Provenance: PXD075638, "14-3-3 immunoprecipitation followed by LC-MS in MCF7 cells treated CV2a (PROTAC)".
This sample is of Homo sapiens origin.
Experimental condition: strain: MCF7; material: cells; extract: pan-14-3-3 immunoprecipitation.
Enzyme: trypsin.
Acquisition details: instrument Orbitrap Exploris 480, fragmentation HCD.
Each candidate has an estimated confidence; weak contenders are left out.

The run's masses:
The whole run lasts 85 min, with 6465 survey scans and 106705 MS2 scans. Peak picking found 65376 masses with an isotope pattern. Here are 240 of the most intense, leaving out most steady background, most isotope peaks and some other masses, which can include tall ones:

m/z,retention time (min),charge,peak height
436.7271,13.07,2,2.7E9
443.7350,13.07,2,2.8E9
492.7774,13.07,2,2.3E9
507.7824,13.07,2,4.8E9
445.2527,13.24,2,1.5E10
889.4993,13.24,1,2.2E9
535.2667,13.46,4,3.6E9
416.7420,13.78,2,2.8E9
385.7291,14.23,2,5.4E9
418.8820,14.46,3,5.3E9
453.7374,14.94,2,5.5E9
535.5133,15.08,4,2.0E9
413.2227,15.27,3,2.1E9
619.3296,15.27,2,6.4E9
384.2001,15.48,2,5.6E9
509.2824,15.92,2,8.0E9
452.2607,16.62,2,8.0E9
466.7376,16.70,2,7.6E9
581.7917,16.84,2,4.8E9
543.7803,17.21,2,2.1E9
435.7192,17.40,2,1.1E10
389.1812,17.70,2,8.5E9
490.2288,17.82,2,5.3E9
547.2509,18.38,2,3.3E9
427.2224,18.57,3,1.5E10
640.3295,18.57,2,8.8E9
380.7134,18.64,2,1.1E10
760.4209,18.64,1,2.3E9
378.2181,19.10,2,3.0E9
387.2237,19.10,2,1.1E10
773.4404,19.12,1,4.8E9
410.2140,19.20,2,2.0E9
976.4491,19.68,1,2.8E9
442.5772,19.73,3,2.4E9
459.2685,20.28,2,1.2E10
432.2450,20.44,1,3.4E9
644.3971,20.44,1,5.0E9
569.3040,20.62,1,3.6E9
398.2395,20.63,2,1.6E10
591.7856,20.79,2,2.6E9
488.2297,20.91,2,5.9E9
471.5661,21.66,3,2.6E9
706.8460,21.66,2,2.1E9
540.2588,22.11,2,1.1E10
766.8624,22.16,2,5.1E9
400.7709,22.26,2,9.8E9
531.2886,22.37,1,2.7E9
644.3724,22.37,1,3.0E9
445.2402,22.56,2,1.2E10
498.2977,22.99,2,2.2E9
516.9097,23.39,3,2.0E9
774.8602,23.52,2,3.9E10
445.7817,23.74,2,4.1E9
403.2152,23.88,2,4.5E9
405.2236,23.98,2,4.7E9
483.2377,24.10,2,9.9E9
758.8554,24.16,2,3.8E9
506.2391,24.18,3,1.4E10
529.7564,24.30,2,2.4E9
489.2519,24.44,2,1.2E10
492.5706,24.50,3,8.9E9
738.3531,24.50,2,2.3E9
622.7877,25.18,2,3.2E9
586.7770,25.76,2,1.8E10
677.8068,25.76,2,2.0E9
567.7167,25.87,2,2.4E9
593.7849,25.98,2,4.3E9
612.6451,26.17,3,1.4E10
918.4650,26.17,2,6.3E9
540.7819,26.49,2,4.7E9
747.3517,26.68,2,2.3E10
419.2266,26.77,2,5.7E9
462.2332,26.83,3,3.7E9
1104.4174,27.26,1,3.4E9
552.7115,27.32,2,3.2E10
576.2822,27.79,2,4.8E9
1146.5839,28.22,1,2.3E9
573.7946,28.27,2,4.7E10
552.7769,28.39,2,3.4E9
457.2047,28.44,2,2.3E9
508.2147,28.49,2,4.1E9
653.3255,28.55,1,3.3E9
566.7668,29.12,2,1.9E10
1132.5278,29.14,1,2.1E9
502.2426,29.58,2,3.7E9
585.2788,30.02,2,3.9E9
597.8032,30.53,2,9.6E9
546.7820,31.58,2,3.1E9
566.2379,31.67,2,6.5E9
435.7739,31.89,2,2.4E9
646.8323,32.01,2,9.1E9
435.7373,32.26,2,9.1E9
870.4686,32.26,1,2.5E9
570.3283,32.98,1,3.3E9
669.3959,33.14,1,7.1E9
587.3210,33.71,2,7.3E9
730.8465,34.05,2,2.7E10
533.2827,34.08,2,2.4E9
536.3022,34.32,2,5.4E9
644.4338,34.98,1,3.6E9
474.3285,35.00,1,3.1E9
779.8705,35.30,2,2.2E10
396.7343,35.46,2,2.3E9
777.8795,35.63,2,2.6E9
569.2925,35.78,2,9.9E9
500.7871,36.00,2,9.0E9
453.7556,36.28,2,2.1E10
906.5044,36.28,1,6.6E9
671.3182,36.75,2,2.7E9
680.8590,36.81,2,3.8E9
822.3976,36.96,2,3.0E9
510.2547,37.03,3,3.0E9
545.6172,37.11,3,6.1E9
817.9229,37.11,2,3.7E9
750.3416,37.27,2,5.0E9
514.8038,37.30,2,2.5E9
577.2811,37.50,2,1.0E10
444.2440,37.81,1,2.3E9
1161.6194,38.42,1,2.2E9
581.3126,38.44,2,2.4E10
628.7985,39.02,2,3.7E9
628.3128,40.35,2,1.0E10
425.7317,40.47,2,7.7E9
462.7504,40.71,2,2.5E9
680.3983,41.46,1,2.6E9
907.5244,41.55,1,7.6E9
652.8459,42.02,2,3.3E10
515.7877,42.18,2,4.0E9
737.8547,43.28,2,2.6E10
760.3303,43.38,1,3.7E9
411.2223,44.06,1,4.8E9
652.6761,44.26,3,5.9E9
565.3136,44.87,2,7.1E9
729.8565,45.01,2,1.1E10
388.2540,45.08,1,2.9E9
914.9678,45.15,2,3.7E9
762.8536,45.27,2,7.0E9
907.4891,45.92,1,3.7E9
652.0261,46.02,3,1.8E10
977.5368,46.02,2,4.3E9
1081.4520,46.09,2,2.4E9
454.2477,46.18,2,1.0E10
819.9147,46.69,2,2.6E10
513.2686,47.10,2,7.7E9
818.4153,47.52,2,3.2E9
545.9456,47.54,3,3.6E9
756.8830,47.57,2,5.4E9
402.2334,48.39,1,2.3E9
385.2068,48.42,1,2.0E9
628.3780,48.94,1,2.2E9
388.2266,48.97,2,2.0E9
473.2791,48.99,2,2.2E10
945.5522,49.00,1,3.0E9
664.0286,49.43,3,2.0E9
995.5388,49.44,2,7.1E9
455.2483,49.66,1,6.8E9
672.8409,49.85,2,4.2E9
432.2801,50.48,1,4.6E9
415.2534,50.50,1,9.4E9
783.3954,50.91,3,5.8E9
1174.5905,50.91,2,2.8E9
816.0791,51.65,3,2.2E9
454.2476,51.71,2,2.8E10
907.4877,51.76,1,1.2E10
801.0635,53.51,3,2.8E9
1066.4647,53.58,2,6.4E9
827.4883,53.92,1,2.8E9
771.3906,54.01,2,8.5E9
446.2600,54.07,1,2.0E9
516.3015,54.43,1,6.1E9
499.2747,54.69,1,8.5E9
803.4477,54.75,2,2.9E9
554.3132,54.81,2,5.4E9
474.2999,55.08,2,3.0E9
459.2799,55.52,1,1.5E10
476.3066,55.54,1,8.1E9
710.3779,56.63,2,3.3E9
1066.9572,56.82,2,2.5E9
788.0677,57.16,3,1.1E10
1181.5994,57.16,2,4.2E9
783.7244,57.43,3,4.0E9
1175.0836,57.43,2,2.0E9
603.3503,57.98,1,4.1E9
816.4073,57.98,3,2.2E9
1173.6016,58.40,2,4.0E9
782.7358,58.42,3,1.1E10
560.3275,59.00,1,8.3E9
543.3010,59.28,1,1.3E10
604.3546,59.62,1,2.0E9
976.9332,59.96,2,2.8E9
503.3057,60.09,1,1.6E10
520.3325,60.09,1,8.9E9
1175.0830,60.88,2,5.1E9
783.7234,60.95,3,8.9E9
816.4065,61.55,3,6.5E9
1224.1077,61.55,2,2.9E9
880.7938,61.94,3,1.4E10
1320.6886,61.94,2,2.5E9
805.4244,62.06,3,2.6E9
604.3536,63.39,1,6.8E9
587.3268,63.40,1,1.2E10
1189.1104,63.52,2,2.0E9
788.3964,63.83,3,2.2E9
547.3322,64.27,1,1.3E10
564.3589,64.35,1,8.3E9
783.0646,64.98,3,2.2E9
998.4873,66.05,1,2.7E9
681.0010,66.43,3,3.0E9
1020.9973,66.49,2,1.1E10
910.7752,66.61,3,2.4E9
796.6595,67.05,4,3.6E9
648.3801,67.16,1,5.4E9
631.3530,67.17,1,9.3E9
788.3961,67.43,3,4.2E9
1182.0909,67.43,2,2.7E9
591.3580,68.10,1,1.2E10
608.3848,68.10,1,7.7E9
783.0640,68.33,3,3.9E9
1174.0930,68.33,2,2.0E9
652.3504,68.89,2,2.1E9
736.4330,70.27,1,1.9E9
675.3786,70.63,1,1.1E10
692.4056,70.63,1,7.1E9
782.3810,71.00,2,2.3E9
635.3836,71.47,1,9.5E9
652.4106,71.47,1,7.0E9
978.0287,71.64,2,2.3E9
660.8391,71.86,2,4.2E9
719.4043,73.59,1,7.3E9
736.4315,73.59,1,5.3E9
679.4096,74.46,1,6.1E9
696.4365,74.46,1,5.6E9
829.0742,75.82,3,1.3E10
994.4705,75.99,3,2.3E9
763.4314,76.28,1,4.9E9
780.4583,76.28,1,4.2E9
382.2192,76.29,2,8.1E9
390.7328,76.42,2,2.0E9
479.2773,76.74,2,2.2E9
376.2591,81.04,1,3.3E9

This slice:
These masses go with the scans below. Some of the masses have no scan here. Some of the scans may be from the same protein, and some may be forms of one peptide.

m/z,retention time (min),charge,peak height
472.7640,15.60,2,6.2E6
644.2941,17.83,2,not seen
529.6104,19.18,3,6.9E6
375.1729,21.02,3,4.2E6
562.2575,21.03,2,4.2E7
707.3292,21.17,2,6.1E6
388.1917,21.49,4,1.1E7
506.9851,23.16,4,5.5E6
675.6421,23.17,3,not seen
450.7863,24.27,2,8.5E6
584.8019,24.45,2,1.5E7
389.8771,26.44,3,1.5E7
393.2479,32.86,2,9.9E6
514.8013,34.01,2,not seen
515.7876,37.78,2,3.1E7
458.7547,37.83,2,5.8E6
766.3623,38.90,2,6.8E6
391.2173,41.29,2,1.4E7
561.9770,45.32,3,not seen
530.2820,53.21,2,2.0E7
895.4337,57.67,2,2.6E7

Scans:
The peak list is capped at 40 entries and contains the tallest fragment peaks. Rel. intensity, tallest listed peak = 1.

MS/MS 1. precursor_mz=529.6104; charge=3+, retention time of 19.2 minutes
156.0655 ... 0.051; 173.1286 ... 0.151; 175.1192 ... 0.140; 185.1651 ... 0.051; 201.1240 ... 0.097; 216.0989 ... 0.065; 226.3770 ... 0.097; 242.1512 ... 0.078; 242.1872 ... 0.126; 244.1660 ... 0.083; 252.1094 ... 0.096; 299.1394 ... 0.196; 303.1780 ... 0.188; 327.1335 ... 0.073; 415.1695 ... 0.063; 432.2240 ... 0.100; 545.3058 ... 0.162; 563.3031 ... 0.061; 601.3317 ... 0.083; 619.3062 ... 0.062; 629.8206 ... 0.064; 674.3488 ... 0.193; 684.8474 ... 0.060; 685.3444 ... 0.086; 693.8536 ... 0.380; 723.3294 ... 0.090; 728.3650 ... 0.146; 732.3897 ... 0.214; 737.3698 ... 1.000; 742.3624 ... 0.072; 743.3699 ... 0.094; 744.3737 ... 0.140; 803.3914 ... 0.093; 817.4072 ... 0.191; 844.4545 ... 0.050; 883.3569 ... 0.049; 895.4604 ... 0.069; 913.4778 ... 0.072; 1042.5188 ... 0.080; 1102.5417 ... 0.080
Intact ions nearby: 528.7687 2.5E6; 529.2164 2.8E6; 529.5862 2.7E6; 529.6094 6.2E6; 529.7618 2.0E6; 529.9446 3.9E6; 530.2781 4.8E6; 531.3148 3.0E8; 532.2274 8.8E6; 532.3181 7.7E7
Possible identities:
* LSQRPTTEELEQR (firm)
Labelled peaks: a2 at 173.1286, y1 at 175.1192, b2 at 201.1240, int. SQ at 216.0989, y2 at 303.1780, y3 at 432.2240, y4 at 545.3058, y10^2+ at 629.8206, y5 at 674.3488, y11-18^2+ at 684.8474, y11-17^2+ at 685.3444, y11^2+ at 693.8536, y12-18^2+ at 728.3650, y12^2+ at 737.3698, y6 at 803.3914, b8-18 at 895.4604, b8 at 913.4778, b9 at 1042.5188, y9 at 1102.5417

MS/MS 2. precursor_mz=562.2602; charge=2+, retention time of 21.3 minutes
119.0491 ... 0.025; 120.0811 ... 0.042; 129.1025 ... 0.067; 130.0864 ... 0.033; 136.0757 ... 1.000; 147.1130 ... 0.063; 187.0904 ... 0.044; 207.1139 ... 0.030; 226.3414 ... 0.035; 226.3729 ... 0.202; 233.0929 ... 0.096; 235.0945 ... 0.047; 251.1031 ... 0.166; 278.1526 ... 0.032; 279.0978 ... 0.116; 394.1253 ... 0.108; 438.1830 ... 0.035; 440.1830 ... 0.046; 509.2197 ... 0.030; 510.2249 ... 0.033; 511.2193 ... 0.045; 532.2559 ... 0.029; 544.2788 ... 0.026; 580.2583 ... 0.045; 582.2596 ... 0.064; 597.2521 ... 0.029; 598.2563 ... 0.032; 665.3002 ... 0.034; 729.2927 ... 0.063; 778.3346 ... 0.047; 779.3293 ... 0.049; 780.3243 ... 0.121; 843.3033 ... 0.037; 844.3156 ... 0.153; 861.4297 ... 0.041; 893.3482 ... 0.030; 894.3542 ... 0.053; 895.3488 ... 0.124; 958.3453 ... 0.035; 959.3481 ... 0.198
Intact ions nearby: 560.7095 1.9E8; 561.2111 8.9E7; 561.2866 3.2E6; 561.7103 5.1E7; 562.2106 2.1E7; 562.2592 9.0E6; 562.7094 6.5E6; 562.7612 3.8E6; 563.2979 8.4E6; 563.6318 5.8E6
Possible identities:
* MMQEQITDK (good)
Labelled peaks: y1-18 at 129.1025, y1-17 at 130.0864, y1 at 147.1130, a2 at 235.0945, y7 at 861.4297
Probable co-eluting peptide: YDDM[+15.9949]AAC[+57.0215]MK (2+, m/z 560.71): y2 at 278.1526, b2 at 279.0978, b3 at 394.1253, y3 at 438.1830, y4 at 509.2197, y5 at 580.2583

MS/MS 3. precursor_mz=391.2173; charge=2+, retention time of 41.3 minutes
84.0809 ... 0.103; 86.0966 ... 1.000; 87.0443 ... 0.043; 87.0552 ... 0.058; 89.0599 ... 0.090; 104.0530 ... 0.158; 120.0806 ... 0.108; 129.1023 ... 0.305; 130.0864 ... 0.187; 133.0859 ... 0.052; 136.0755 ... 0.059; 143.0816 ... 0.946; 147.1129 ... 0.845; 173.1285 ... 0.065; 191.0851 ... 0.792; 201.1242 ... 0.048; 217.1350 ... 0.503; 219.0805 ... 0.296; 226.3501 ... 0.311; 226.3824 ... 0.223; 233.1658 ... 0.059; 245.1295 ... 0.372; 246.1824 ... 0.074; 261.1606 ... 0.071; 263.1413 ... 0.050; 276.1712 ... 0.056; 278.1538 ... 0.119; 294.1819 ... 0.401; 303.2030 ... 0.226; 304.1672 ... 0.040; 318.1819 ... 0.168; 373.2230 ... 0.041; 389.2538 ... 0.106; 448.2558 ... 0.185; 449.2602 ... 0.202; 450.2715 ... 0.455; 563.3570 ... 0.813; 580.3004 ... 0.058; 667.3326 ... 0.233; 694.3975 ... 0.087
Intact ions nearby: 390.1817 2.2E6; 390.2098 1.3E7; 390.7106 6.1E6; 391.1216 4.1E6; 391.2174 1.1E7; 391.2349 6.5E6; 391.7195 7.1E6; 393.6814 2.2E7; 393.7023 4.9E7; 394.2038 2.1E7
Possible identities:
* SMIFGVK (firm)
Labelled peaks: imm. K-17 at 84.0809, imm. L/I at 86.0966, imm. M at 104.0530, imm. F at 120.0806, y1-18 at 129.1023, y1-17 at 130.0864, y1 at 147.1129, a2 at 191.0851, b2 at 219.0805, int. IF-28 at 233.1658, y2 at 246.1824, int. IF at 261.1606, y3 at 303.2030, a3 at 304.1672, int. IFG at 318.1819, y4 at 450.2715, y5 at 563.3570, y6 at 694.3975

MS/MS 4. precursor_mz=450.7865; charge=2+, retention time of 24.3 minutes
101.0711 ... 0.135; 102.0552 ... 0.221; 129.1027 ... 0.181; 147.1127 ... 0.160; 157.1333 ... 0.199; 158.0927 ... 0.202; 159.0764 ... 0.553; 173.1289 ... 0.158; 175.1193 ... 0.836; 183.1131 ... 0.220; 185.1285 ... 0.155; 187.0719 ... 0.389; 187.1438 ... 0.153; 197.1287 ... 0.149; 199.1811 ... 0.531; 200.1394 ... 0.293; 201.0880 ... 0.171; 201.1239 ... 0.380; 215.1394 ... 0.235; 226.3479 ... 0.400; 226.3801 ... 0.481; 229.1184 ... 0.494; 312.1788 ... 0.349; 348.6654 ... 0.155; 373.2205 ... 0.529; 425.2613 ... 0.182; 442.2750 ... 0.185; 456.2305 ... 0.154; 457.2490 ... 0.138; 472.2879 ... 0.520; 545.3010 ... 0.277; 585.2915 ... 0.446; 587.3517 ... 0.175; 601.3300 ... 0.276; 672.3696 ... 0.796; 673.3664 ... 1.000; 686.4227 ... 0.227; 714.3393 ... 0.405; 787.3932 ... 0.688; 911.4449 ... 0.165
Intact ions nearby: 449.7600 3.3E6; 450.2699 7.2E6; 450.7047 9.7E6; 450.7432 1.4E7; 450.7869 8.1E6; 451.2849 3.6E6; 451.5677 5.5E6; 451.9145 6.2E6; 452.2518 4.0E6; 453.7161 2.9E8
Possible identities: not identified

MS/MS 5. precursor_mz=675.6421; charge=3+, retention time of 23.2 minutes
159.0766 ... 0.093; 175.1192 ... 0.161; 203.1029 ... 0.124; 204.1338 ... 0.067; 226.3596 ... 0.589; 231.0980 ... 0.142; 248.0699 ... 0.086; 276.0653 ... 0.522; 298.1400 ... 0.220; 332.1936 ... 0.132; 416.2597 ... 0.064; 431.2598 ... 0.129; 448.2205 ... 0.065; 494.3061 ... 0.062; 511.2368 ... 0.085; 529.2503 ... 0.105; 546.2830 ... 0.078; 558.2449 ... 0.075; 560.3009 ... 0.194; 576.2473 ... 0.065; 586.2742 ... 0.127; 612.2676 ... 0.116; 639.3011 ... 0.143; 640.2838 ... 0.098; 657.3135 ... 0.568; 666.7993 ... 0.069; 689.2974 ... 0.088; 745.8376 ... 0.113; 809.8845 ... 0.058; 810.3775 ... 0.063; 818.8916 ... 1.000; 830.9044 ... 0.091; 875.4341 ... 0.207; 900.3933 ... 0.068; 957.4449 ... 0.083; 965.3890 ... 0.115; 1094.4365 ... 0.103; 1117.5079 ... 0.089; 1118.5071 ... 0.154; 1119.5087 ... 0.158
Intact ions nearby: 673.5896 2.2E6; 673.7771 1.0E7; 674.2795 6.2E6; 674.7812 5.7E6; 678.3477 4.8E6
Possible identities:
* DC[+57.0215]LPEREPASC[+57.0215]ESPHLK (good)
Labelled peaks: a2 at 248.0699, b2 at 276.0653, int. EPA at 298.1400, y4 at 494.3061, y14-18^2+ at 809.8845, y14-17^2+ at 810.3775, y14^2+ at 818.8916, y15^2+ at 875.4341, b7 at 900.3933, y8 at 957.4449

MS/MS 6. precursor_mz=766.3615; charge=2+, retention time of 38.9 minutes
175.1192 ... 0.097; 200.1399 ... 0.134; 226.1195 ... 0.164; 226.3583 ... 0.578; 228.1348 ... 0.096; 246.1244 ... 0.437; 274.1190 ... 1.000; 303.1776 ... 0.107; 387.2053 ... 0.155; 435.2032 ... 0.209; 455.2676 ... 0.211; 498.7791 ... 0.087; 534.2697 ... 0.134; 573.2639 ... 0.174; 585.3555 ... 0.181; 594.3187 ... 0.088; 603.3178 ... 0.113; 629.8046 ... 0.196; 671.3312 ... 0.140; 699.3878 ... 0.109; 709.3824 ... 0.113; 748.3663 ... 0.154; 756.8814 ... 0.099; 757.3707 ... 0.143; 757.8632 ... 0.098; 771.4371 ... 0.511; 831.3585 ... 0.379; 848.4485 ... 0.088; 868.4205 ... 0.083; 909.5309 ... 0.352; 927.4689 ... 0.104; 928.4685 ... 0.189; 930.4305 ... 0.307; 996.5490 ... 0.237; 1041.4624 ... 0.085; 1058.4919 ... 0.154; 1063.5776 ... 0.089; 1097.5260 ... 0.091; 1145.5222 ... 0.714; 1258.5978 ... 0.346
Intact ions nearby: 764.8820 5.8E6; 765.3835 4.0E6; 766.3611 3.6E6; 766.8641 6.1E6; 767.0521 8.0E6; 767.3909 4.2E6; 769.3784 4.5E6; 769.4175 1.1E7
Possible identities:
* SWLSQVC[+57.0215]HVC[+57.0215]QK (firm)
Labelled peaks: int. QV-28 at 200.1399, int. QV at 228.1348, a2 at 246.1244, b2 at 274.1190, b3 at 387.2053, y3 at 435.2032, y4 at 534.2697, y9^2+ at 573.2639, y10^2+ at 629.8046, y5 at 671.3312, y6 at 831.3585, y7 at 930.4305, y8-17 at 1041.4624, y8 at 1058.4919, b9 at 1097.5260, y9 at 1145.5222, y10 at 1258.5978

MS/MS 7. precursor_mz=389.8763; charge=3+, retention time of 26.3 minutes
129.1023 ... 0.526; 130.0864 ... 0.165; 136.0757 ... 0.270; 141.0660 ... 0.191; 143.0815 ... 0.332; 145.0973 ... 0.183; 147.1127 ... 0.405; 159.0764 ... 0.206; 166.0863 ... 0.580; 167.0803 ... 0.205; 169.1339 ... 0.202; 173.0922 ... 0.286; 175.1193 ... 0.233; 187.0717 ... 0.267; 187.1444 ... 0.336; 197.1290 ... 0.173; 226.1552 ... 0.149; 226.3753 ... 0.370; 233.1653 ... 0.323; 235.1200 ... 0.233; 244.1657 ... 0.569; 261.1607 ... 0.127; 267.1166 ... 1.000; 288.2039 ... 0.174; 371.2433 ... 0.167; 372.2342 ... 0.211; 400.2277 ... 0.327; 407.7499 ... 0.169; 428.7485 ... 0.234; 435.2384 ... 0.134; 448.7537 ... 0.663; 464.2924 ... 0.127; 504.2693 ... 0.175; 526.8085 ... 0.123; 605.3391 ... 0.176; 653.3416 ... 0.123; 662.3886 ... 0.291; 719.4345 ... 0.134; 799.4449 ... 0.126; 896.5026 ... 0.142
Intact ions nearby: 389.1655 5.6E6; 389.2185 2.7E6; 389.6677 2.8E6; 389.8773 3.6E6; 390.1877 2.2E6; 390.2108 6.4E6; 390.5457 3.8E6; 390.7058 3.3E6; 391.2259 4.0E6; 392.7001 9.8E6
Possible identities:
* AAEPHFGTLPK (firm)
Labelled peaks: y1-18 at 129.1023, y1-17 at 130.0864, b2 at 143.0815, y1 at 147.1127, y2-18 at 226.1552, y2 at 244.1657, y7^2+ at 400.2277, y8^2+ at 448.7537, y9-18^2+ at 504.2693, int. PHFGTL at 653.3416, y6 at 662.3886, y7 at 799.4449, y8 at 896.5026

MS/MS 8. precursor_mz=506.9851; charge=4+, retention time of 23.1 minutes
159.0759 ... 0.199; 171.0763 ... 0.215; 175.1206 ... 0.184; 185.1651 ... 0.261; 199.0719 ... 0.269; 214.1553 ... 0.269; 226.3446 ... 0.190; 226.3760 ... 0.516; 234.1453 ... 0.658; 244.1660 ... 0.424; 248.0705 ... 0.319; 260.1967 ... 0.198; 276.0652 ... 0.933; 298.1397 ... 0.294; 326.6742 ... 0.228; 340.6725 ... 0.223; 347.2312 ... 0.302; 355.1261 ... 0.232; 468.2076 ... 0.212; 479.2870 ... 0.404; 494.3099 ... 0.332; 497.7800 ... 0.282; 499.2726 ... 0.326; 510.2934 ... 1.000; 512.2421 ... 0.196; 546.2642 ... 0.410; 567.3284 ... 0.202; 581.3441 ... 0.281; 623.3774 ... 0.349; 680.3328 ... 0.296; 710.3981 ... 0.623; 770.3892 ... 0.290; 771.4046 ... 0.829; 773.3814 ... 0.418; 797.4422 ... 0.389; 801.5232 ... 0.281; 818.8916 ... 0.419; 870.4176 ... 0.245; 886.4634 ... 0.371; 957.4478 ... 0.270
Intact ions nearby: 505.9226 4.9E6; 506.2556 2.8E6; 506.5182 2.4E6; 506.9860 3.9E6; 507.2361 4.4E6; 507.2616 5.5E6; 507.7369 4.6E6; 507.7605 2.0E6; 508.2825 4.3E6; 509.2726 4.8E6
The same neutral mass as scan 5, at another charge and at about the same time. Recurring here: scan 5's b2, y4, y8 and y14^2+.
Possible identities:
* DC[+57.0215]LPEREPASC[+57.0215]ESPHLK (good)
Labelled peaks: a2 at 248.0705, y2 at 260.1967, b2 at 276.0652, int. EPA at 298.1397, y4 at 494.3099, y14^3+ at 546.2642, y5 at 581.3441, int. PEREPA at 680.3328, y14^2+ at 818.8916, y7 at 870.4176, y8 at 957.4478

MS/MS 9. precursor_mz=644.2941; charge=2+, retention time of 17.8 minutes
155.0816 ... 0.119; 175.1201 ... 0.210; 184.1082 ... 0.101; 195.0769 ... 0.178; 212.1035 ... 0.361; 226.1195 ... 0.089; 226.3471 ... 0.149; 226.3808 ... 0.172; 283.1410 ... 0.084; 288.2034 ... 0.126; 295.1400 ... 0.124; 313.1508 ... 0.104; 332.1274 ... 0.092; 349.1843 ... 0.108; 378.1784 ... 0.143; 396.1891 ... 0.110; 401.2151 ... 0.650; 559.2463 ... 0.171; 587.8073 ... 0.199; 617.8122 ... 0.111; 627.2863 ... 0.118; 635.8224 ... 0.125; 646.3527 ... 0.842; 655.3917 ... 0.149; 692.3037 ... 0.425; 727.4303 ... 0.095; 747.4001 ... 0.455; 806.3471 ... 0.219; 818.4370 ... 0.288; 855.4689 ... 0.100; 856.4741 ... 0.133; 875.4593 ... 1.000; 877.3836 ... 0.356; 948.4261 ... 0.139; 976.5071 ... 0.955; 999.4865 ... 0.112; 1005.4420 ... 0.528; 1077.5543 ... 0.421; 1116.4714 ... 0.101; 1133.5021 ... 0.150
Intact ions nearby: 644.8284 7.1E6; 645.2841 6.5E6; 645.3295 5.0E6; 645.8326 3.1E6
Possible identities:
* GPQGAANPMDSSR (firm)
Labelled peaks: b2 at 155.0816, y1 at 175.1201, b3 at 283.1410, y3 at 349.1843, y6 at 692.3037, y7 at 806.3471, y8 at 877.3836, y9 at 948.4261, y10 at 1005.4420, y11-17 at 1116.4714, y11 at 1133.5021

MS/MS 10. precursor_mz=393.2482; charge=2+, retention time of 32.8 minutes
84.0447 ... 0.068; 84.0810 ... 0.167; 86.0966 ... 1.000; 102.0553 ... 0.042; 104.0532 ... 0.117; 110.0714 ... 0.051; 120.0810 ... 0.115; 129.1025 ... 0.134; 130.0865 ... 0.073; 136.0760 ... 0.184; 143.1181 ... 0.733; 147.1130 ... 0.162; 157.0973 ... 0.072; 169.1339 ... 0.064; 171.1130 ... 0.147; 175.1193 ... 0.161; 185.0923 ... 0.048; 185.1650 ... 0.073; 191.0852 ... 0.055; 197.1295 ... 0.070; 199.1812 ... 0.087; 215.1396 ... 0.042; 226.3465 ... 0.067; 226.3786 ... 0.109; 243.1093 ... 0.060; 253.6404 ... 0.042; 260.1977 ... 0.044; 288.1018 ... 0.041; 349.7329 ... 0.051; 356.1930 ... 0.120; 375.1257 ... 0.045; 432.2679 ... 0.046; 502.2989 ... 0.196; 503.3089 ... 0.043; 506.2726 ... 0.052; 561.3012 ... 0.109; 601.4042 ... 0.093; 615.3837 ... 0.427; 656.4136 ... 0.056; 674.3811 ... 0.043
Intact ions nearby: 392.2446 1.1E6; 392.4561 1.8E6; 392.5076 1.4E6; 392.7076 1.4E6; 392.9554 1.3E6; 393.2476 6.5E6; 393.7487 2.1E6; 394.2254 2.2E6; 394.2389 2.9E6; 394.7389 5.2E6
Possible identities:
* AVLQNLK (tentative)
* GILGNAIK (speculative)
More than one peptide fits the precursor and some of the fragments.
Labelled peaks under the best match: imm. Q-17 at 84.0447, imm. K-17 at 84.0810, imm. L/I at 86.0966, y1-18 at 129.1025, y1-17 at 130.0865, a2 at 143.1181, y1 at 147.1130, b2 at 171.1130, int. QN at 243.1093, y2 at 260.1977, int. LQN at 356.1930, y4 at 502.2989, y5 at 615.3837

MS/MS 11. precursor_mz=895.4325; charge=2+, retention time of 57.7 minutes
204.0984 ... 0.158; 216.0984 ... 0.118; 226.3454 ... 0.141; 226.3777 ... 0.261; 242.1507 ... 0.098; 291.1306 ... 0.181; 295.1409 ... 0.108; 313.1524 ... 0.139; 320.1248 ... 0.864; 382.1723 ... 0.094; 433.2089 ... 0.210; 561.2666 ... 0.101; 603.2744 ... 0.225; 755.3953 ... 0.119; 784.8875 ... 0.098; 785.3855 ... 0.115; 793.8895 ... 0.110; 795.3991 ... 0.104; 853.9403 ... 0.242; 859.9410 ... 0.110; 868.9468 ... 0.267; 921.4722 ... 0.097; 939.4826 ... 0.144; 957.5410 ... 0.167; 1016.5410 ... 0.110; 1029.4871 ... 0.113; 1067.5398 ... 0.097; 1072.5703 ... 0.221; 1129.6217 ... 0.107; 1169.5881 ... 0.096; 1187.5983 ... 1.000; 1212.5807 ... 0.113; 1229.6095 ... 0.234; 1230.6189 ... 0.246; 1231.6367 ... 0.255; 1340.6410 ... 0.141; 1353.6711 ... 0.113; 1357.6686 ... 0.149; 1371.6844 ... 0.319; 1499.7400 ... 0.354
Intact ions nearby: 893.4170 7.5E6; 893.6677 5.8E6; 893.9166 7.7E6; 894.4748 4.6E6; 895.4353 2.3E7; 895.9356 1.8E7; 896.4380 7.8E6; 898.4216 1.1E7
Possible identities: none found

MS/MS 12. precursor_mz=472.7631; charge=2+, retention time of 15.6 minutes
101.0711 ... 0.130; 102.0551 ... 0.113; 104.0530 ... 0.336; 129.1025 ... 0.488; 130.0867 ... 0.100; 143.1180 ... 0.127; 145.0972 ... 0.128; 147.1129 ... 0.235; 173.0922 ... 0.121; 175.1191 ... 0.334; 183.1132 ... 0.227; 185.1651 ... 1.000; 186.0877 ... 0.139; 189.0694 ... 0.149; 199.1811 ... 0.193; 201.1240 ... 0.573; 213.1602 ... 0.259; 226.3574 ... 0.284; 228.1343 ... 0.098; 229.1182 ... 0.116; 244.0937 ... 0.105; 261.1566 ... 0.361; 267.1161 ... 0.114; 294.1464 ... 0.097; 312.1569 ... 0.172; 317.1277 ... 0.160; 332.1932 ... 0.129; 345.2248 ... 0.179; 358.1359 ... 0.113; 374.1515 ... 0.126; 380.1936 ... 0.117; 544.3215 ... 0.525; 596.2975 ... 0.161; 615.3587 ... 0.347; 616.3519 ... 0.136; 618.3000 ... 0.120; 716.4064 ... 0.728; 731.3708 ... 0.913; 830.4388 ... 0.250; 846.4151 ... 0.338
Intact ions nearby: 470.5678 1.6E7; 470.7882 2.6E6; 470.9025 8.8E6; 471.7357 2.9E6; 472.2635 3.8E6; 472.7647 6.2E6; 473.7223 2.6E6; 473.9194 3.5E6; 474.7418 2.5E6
Possible identities:
* EVTAAQVAR (good)
Labelled peaks: imm. Q at 101.0711, a1 at 102.0551, y1 at 175.1191, a2 at 201.1240, b2 at 229.1182, b3-18 at 312.1569, y3 at 345.2248, y5 at 544.3215, y6 at 615.3587, y7 at 716.4064

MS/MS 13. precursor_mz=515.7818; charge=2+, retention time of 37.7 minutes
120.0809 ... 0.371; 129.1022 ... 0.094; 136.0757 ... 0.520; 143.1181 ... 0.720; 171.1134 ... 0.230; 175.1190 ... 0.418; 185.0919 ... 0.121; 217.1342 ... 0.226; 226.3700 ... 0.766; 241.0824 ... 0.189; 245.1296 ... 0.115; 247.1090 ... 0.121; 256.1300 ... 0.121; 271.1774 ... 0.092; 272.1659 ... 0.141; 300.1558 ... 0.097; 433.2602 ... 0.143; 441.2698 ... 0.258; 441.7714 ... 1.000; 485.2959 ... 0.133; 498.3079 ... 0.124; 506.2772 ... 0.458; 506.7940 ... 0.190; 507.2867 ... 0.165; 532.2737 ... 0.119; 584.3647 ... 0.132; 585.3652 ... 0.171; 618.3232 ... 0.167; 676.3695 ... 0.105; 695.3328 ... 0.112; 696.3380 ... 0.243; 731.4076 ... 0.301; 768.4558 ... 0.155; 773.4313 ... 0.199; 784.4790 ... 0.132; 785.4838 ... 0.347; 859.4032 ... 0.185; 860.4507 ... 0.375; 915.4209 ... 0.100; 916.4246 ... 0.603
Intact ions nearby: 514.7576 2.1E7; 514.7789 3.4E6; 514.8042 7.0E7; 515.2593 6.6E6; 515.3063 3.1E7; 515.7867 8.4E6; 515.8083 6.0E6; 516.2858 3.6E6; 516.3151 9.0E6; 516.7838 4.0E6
Possible identities:
* GLGGLTDELR (tentative)
Labelled peaks: a2 at 143.1181, b2 at 171.1134, y1 at 175.1190, y2-17 at 271.1774, y4 at 532.2737, y8 at 860.4507

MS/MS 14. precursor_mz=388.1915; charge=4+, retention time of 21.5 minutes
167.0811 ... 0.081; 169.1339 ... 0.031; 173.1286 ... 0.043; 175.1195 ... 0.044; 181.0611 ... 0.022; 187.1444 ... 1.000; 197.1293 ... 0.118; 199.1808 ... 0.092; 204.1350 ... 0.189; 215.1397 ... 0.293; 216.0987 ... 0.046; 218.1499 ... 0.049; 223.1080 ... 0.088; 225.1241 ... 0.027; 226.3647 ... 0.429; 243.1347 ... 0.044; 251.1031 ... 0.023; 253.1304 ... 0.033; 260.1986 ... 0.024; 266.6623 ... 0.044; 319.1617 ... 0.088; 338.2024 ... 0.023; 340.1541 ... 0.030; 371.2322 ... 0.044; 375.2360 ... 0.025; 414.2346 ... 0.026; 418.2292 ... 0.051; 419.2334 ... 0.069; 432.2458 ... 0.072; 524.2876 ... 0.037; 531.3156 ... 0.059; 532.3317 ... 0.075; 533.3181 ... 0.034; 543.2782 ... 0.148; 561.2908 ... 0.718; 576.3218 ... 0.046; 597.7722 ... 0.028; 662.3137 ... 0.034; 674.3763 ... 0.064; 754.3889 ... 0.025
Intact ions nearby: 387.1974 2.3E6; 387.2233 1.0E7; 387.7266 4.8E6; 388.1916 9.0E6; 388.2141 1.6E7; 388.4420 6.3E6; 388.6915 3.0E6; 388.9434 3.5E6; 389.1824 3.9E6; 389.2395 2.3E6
Possible identities:
* LLEMDGHNQDHLK (good)
Labelled peaks: a2 at 199.1808, y2 at 260.1986, b3-18 at 338.2024, y10^2+ at 597.7722, y6 at 754.3889
Probable co-eluting peptide: TIELDGK (2+, m/z 388.21): y2 at 204.1350, b2 at 215.1397, y3 at 319.1617, y4 at 432.2458, y5 at 561.2908, y6 at 674.3763

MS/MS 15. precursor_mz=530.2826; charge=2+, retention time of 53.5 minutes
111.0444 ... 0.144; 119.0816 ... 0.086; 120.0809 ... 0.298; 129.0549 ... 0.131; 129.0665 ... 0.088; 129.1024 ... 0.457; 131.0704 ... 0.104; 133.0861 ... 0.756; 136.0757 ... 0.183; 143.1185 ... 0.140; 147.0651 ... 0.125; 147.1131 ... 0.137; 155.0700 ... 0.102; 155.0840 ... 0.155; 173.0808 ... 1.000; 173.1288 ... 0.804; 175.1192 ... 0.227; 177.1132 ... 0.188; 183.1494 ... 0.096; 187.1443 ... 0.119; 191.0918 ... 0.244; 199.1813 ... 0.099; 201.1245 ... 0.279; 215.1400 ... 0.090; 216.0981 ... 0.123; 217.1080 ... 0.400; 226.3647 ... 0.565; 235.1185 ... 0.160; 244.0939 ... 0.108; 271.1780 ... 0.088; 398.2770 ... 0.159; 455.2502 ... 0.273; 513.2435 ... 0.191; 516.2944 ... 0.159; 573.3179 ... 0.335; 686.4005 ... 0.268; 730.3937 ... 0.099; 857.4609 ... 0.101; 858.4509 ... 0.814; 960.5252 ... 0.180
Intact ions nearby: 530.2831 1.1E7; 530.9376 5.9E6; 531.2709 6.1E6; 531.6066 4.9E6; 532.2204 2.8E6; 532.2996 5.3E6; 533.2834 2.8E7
Possible identities:
* SLGDLGPFPR via the M+1 peak (good)
Labelled peaks: imm. F at 120.0809, a2 at 173.1288, y1 at 175.1192, b2 at 201.1245, y4 at 516.2944, y5 at 573.3179, y6 at 686.4005, y8 at 858.4509

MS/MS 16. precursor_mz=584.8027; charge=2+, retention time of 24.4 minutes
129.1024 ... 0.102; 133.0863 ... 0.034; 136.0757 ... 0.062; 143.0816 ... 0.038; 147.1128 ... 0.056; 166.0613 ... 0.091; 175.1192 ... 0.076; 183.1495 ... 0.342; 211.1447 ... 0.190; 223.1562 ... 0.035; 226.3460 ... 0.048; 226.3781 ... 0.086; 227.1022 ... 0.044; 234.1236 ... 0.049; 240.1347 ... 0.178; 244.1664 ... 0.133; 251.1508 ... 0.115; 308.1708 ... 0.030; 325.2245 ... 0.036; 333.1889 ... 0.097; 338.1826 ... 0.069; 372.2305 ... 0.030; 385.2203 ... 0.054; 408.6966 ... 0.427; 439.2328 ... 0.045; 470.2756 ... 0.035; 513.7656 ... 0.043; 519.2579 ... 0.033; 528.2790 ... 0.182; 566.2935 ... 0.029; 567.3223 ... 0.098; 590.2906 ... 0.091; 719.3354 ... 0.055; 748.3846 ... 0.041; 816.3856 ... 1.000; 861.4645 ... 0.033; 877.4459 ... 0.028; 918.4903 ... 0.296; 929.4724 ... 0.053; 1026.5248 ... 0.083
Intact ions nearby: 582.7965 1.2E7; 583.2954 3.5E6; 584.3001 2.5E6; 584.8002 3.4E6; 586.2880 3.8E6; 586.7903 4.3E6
Possible identities:
* AAPLPEAADGTR (firm)
Labelled peaks: b2 at 143.0816, y1 at 175.1192, int. PL-28 at 183.1495, int. PL at 211.1447, int. PE at 227.1022, b3 at 240.1347, y3 at 333.1889, y8^2+ at 408.6966, y10^2+ at 513.7656, y5 at 519.2579, y6 at 590.2906, y7 at 719.3354, y8 at 816.3856, y9 at 929.4724, y10 at 1026.5248

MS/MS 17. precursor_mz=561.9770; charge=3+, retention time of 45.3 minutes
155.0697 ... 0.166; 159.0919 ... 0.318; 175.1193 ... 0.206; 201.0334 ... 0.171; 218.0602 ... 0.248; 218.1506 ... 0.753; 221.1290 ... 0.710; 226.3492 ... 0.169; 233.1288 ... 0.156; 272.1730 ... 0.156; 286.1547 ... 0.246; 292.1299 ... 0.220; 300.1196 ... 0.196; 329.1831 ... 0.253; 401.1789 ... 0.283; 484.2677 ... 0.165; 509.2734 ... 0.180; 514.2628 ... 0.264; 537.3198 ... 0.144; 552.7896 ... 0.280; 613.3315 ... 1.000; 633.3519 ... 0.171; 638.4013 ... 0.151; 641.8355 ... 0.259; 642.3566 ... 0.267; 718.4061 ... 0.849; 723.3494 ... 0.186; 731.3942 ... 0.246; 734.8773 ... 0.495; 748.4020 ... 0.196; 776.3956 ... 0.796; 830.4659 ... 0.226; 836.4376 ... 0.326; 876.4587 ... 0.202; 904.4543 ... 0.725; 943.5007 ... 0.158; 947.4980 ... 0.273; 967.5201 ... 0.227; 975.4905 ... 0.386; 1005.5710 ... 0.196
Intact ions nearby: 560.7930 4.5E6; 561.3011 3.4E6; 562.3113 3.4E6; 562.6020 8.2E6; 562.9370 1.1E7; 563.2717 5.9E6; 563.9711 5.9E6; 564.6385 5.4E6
Possible identities:
* TFNVRPEVVQEIPR (tentative)
Labelled peaks: y1 at 175.1193, a2 at 221.1290, y2 at 272.1730, y5 at 642.3566, y12^2+ at 718.4061, b8 at 943.5007

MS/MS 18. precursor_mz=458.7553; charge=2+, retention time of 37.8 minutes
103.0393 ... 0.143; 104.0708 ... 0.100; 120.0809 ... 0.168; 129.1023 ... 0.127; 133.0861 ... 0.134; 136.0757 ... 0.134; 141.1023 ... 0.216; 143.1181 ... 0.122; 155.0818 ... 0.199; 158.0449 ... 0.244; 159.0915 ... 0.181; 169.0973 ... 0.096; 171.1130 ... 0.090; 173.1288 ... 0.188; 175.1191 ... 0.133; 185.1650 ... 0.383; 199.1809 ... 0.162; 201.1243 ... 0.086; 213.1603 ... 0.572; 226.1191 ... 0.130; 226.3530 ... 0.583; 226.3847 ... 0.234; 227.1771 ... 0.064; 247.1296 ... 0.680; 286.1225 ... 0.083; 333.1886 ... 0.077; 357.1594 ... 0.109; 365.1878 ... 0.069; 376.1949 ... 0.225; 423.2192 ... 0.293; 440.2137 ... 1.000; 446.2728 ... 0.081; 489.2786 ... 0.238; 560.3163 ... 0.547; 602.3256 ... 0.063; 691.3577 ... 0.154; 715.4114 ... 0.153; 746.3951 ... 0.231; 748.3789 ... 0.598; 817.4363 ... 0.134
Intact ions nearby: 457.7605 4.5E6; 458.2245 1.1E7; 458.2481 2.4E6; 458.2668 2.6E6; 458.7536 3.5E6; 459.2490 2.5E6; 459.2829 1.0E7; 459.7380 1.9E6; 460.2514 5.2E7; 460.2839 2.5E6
Possible identities:
* VAWNLASR (firm)
Labelled peaks: a2 at 143.1181, imm. W at 159.0915, b2 at 171.1130, y1 at 175.1191, y3 at 333.1886, y6-17^2+ at 365.1878, y4 at 446.2728, y5 at 560.3163, y6 at 746.3951, y7 at 817.4363

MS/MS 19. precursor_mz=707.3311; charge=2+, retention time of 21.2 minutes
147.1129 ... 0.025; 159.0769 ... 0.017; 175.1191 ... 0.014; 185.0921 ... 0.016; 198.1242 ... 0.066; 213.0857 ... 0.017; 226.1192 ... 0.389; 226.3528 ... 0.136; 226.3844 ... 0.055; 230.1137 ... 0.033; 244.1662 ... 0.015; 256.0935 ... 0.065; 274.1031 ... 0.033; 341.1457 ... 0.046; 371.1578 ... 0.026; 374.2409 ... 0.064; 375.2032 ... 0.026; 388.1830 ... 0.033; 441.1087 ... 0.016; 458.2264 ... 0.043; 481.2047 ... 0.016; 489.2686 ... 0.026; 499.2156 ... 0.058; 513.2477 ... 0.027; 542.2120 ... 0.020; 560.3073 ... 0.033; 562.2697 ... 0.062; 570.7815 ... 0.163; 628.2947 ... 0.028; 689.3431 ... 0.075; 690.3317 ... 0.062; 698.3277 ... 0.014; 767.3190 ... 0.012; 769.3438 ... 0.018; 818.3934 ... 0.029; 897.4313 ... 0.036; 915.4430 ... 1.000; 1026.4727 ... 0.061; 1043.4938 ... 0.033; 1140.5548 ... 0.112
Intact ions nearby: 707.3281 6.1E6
Possible identities:
* ASDPQPEEADGGLK (firm)
Labelled peaks: y1 at 147.1129, b2 at 159.0769, int. DP-28 at 185.0921, int. PQ-28 at 198.1242, int. DP at 213.0857, int. PQ at 226.1192, b3-18 at 256.0935, b3 at 274.1031, int. DPQ at 341.1457, b4 at 371.1578, y4 at 374.2409, y9^2+ at 458.2264, b5-18 at 481.2047, y5 at 489.2686, b5 at 499.2156, y10-18^2+ at 513.2477, int. PEEAD at 542.2120, y6 at 560.3073, y11-17^2+ at 562.2697, y11^2+ at 570.7815, y12^2+ at 628.2947, y7 at 689.3431, p-18^2+ at 698.3277, y8 at 818.3934, y9-18 at 897.4313, y9 at 915.4430, y10-17 at 1026.4727, y10 at 1043.4938, y11 at 1140.5548

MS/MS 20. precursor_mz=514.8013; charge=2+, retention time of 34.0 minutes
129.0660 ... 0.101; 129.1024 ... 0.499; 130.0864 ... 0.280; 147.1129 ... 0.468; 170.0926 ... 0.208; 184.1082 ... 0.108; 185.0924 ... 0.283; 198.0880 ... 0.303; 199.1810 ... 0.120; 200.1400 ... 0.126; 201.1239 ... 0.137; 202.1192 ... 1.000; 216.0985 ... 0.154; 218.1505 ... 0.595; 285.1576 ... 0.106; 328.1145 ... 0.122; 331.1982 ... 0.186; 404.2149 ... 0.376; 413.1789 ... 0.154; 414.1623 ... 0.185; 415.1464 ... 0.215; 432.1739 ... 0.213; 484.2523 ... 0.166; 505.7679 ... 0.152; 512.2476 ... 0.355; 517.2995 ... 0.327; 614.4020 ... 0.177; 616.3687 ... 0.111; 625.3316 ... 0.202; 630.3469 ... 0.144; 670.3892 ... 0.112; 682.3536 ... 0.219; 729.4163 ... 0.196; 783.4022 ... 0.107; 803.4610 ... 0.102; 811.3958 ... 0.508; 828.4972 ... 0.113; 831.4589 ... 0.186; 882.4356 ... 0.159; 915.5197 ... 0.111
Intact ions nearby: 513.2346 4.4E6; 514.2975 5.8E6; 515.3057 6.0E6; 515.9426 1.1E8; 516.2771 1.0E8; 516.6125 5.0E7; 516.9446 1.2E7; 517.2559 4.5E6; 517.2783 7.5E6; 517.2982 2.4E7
Possible identities:
* LSVVEVAPSK (firm)
Labelled peaks: y1-18 at 129.1024, y1-17 at 130.0864, y1 at 147.1129, b2 at 201.1239, y3 at 331.1982, y6 at 630.3469, y7 at 729.4163, y9 at 915.5197

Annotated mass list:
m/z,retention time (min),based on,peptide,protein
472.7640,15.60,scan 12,EVTAAQVAR,CNOT1
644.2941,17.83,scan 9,GPQGAANPMDSSR,C6orf141
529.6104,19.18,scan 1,LSQRPTTEELEQR,PHACTR2
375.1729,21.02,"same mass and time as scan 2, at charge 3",MMQEQITDK,CWC22
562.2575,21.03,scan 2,MMQEQITDK,CWC22
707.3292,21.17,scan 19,ASDPQPEEADGGLK,CAPZA1
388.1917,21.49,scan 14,LLEMDGHNQDHLK,KSR1
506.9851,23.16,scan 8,DC[+57.0215]LPEREPASC[+57.0215]ESPHLK,SSH2
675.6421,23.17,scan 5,DC[+57.0215]LPEREPASC[+57.0215]ESPHLK,SSH2
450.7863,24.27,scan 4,not assigned,-
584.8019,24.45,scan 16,AAPLPEAADGTR,KSR1
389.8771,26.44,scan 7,AAEPHFGTLPK,KSR1
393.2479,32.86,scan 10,AVLQNLK (uncertain),-
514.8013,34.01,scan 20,LSVVEVAPSK,SSH2
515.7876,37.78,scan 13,GLGGLTDELR (uncertain),"CWC22, if the peptide is right"
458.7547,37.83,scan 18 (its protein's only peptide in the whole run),VAWNLASR,PSD4 (rests on one peptide)
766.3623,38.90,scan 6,SWLSQVC[+57.0215]HVC[+57.0215]QK,KSR1
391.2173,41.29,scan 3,SMIFGVK,KSR1
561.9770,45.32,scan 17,TFNVRPEVVQEIPR (uncertain),"KSR1, if the peptide is right"
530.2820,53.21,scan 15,SLGDLGPFPR via the M+1 peak,C6orf141
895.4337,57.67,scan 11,not assigned,-

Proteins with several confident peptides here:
- Scans 3, 6, 7, 14 and 16: 5 peptides of Kinase suppressor of Ras 1 (KSR1, Q8IVT5). These scans cover residues 354-372, 418-428, 533-544 and 640-652 of its 923 residues. Scan 17 may belong here too.
- Scans 5, 8 and 20: 2 peptides of Protein phosphatase Slingshot homolog 2 (SSH2, Q76I76). These scans cover residues 689-698 and 1271-1287 of its 1423 residues.
- Scans 9 and 15: 2 peptides of Uncharacterized protein C6orf141 (C6orf141, Q5SZD1). These scans cover residues 12-34 of its 244 residues.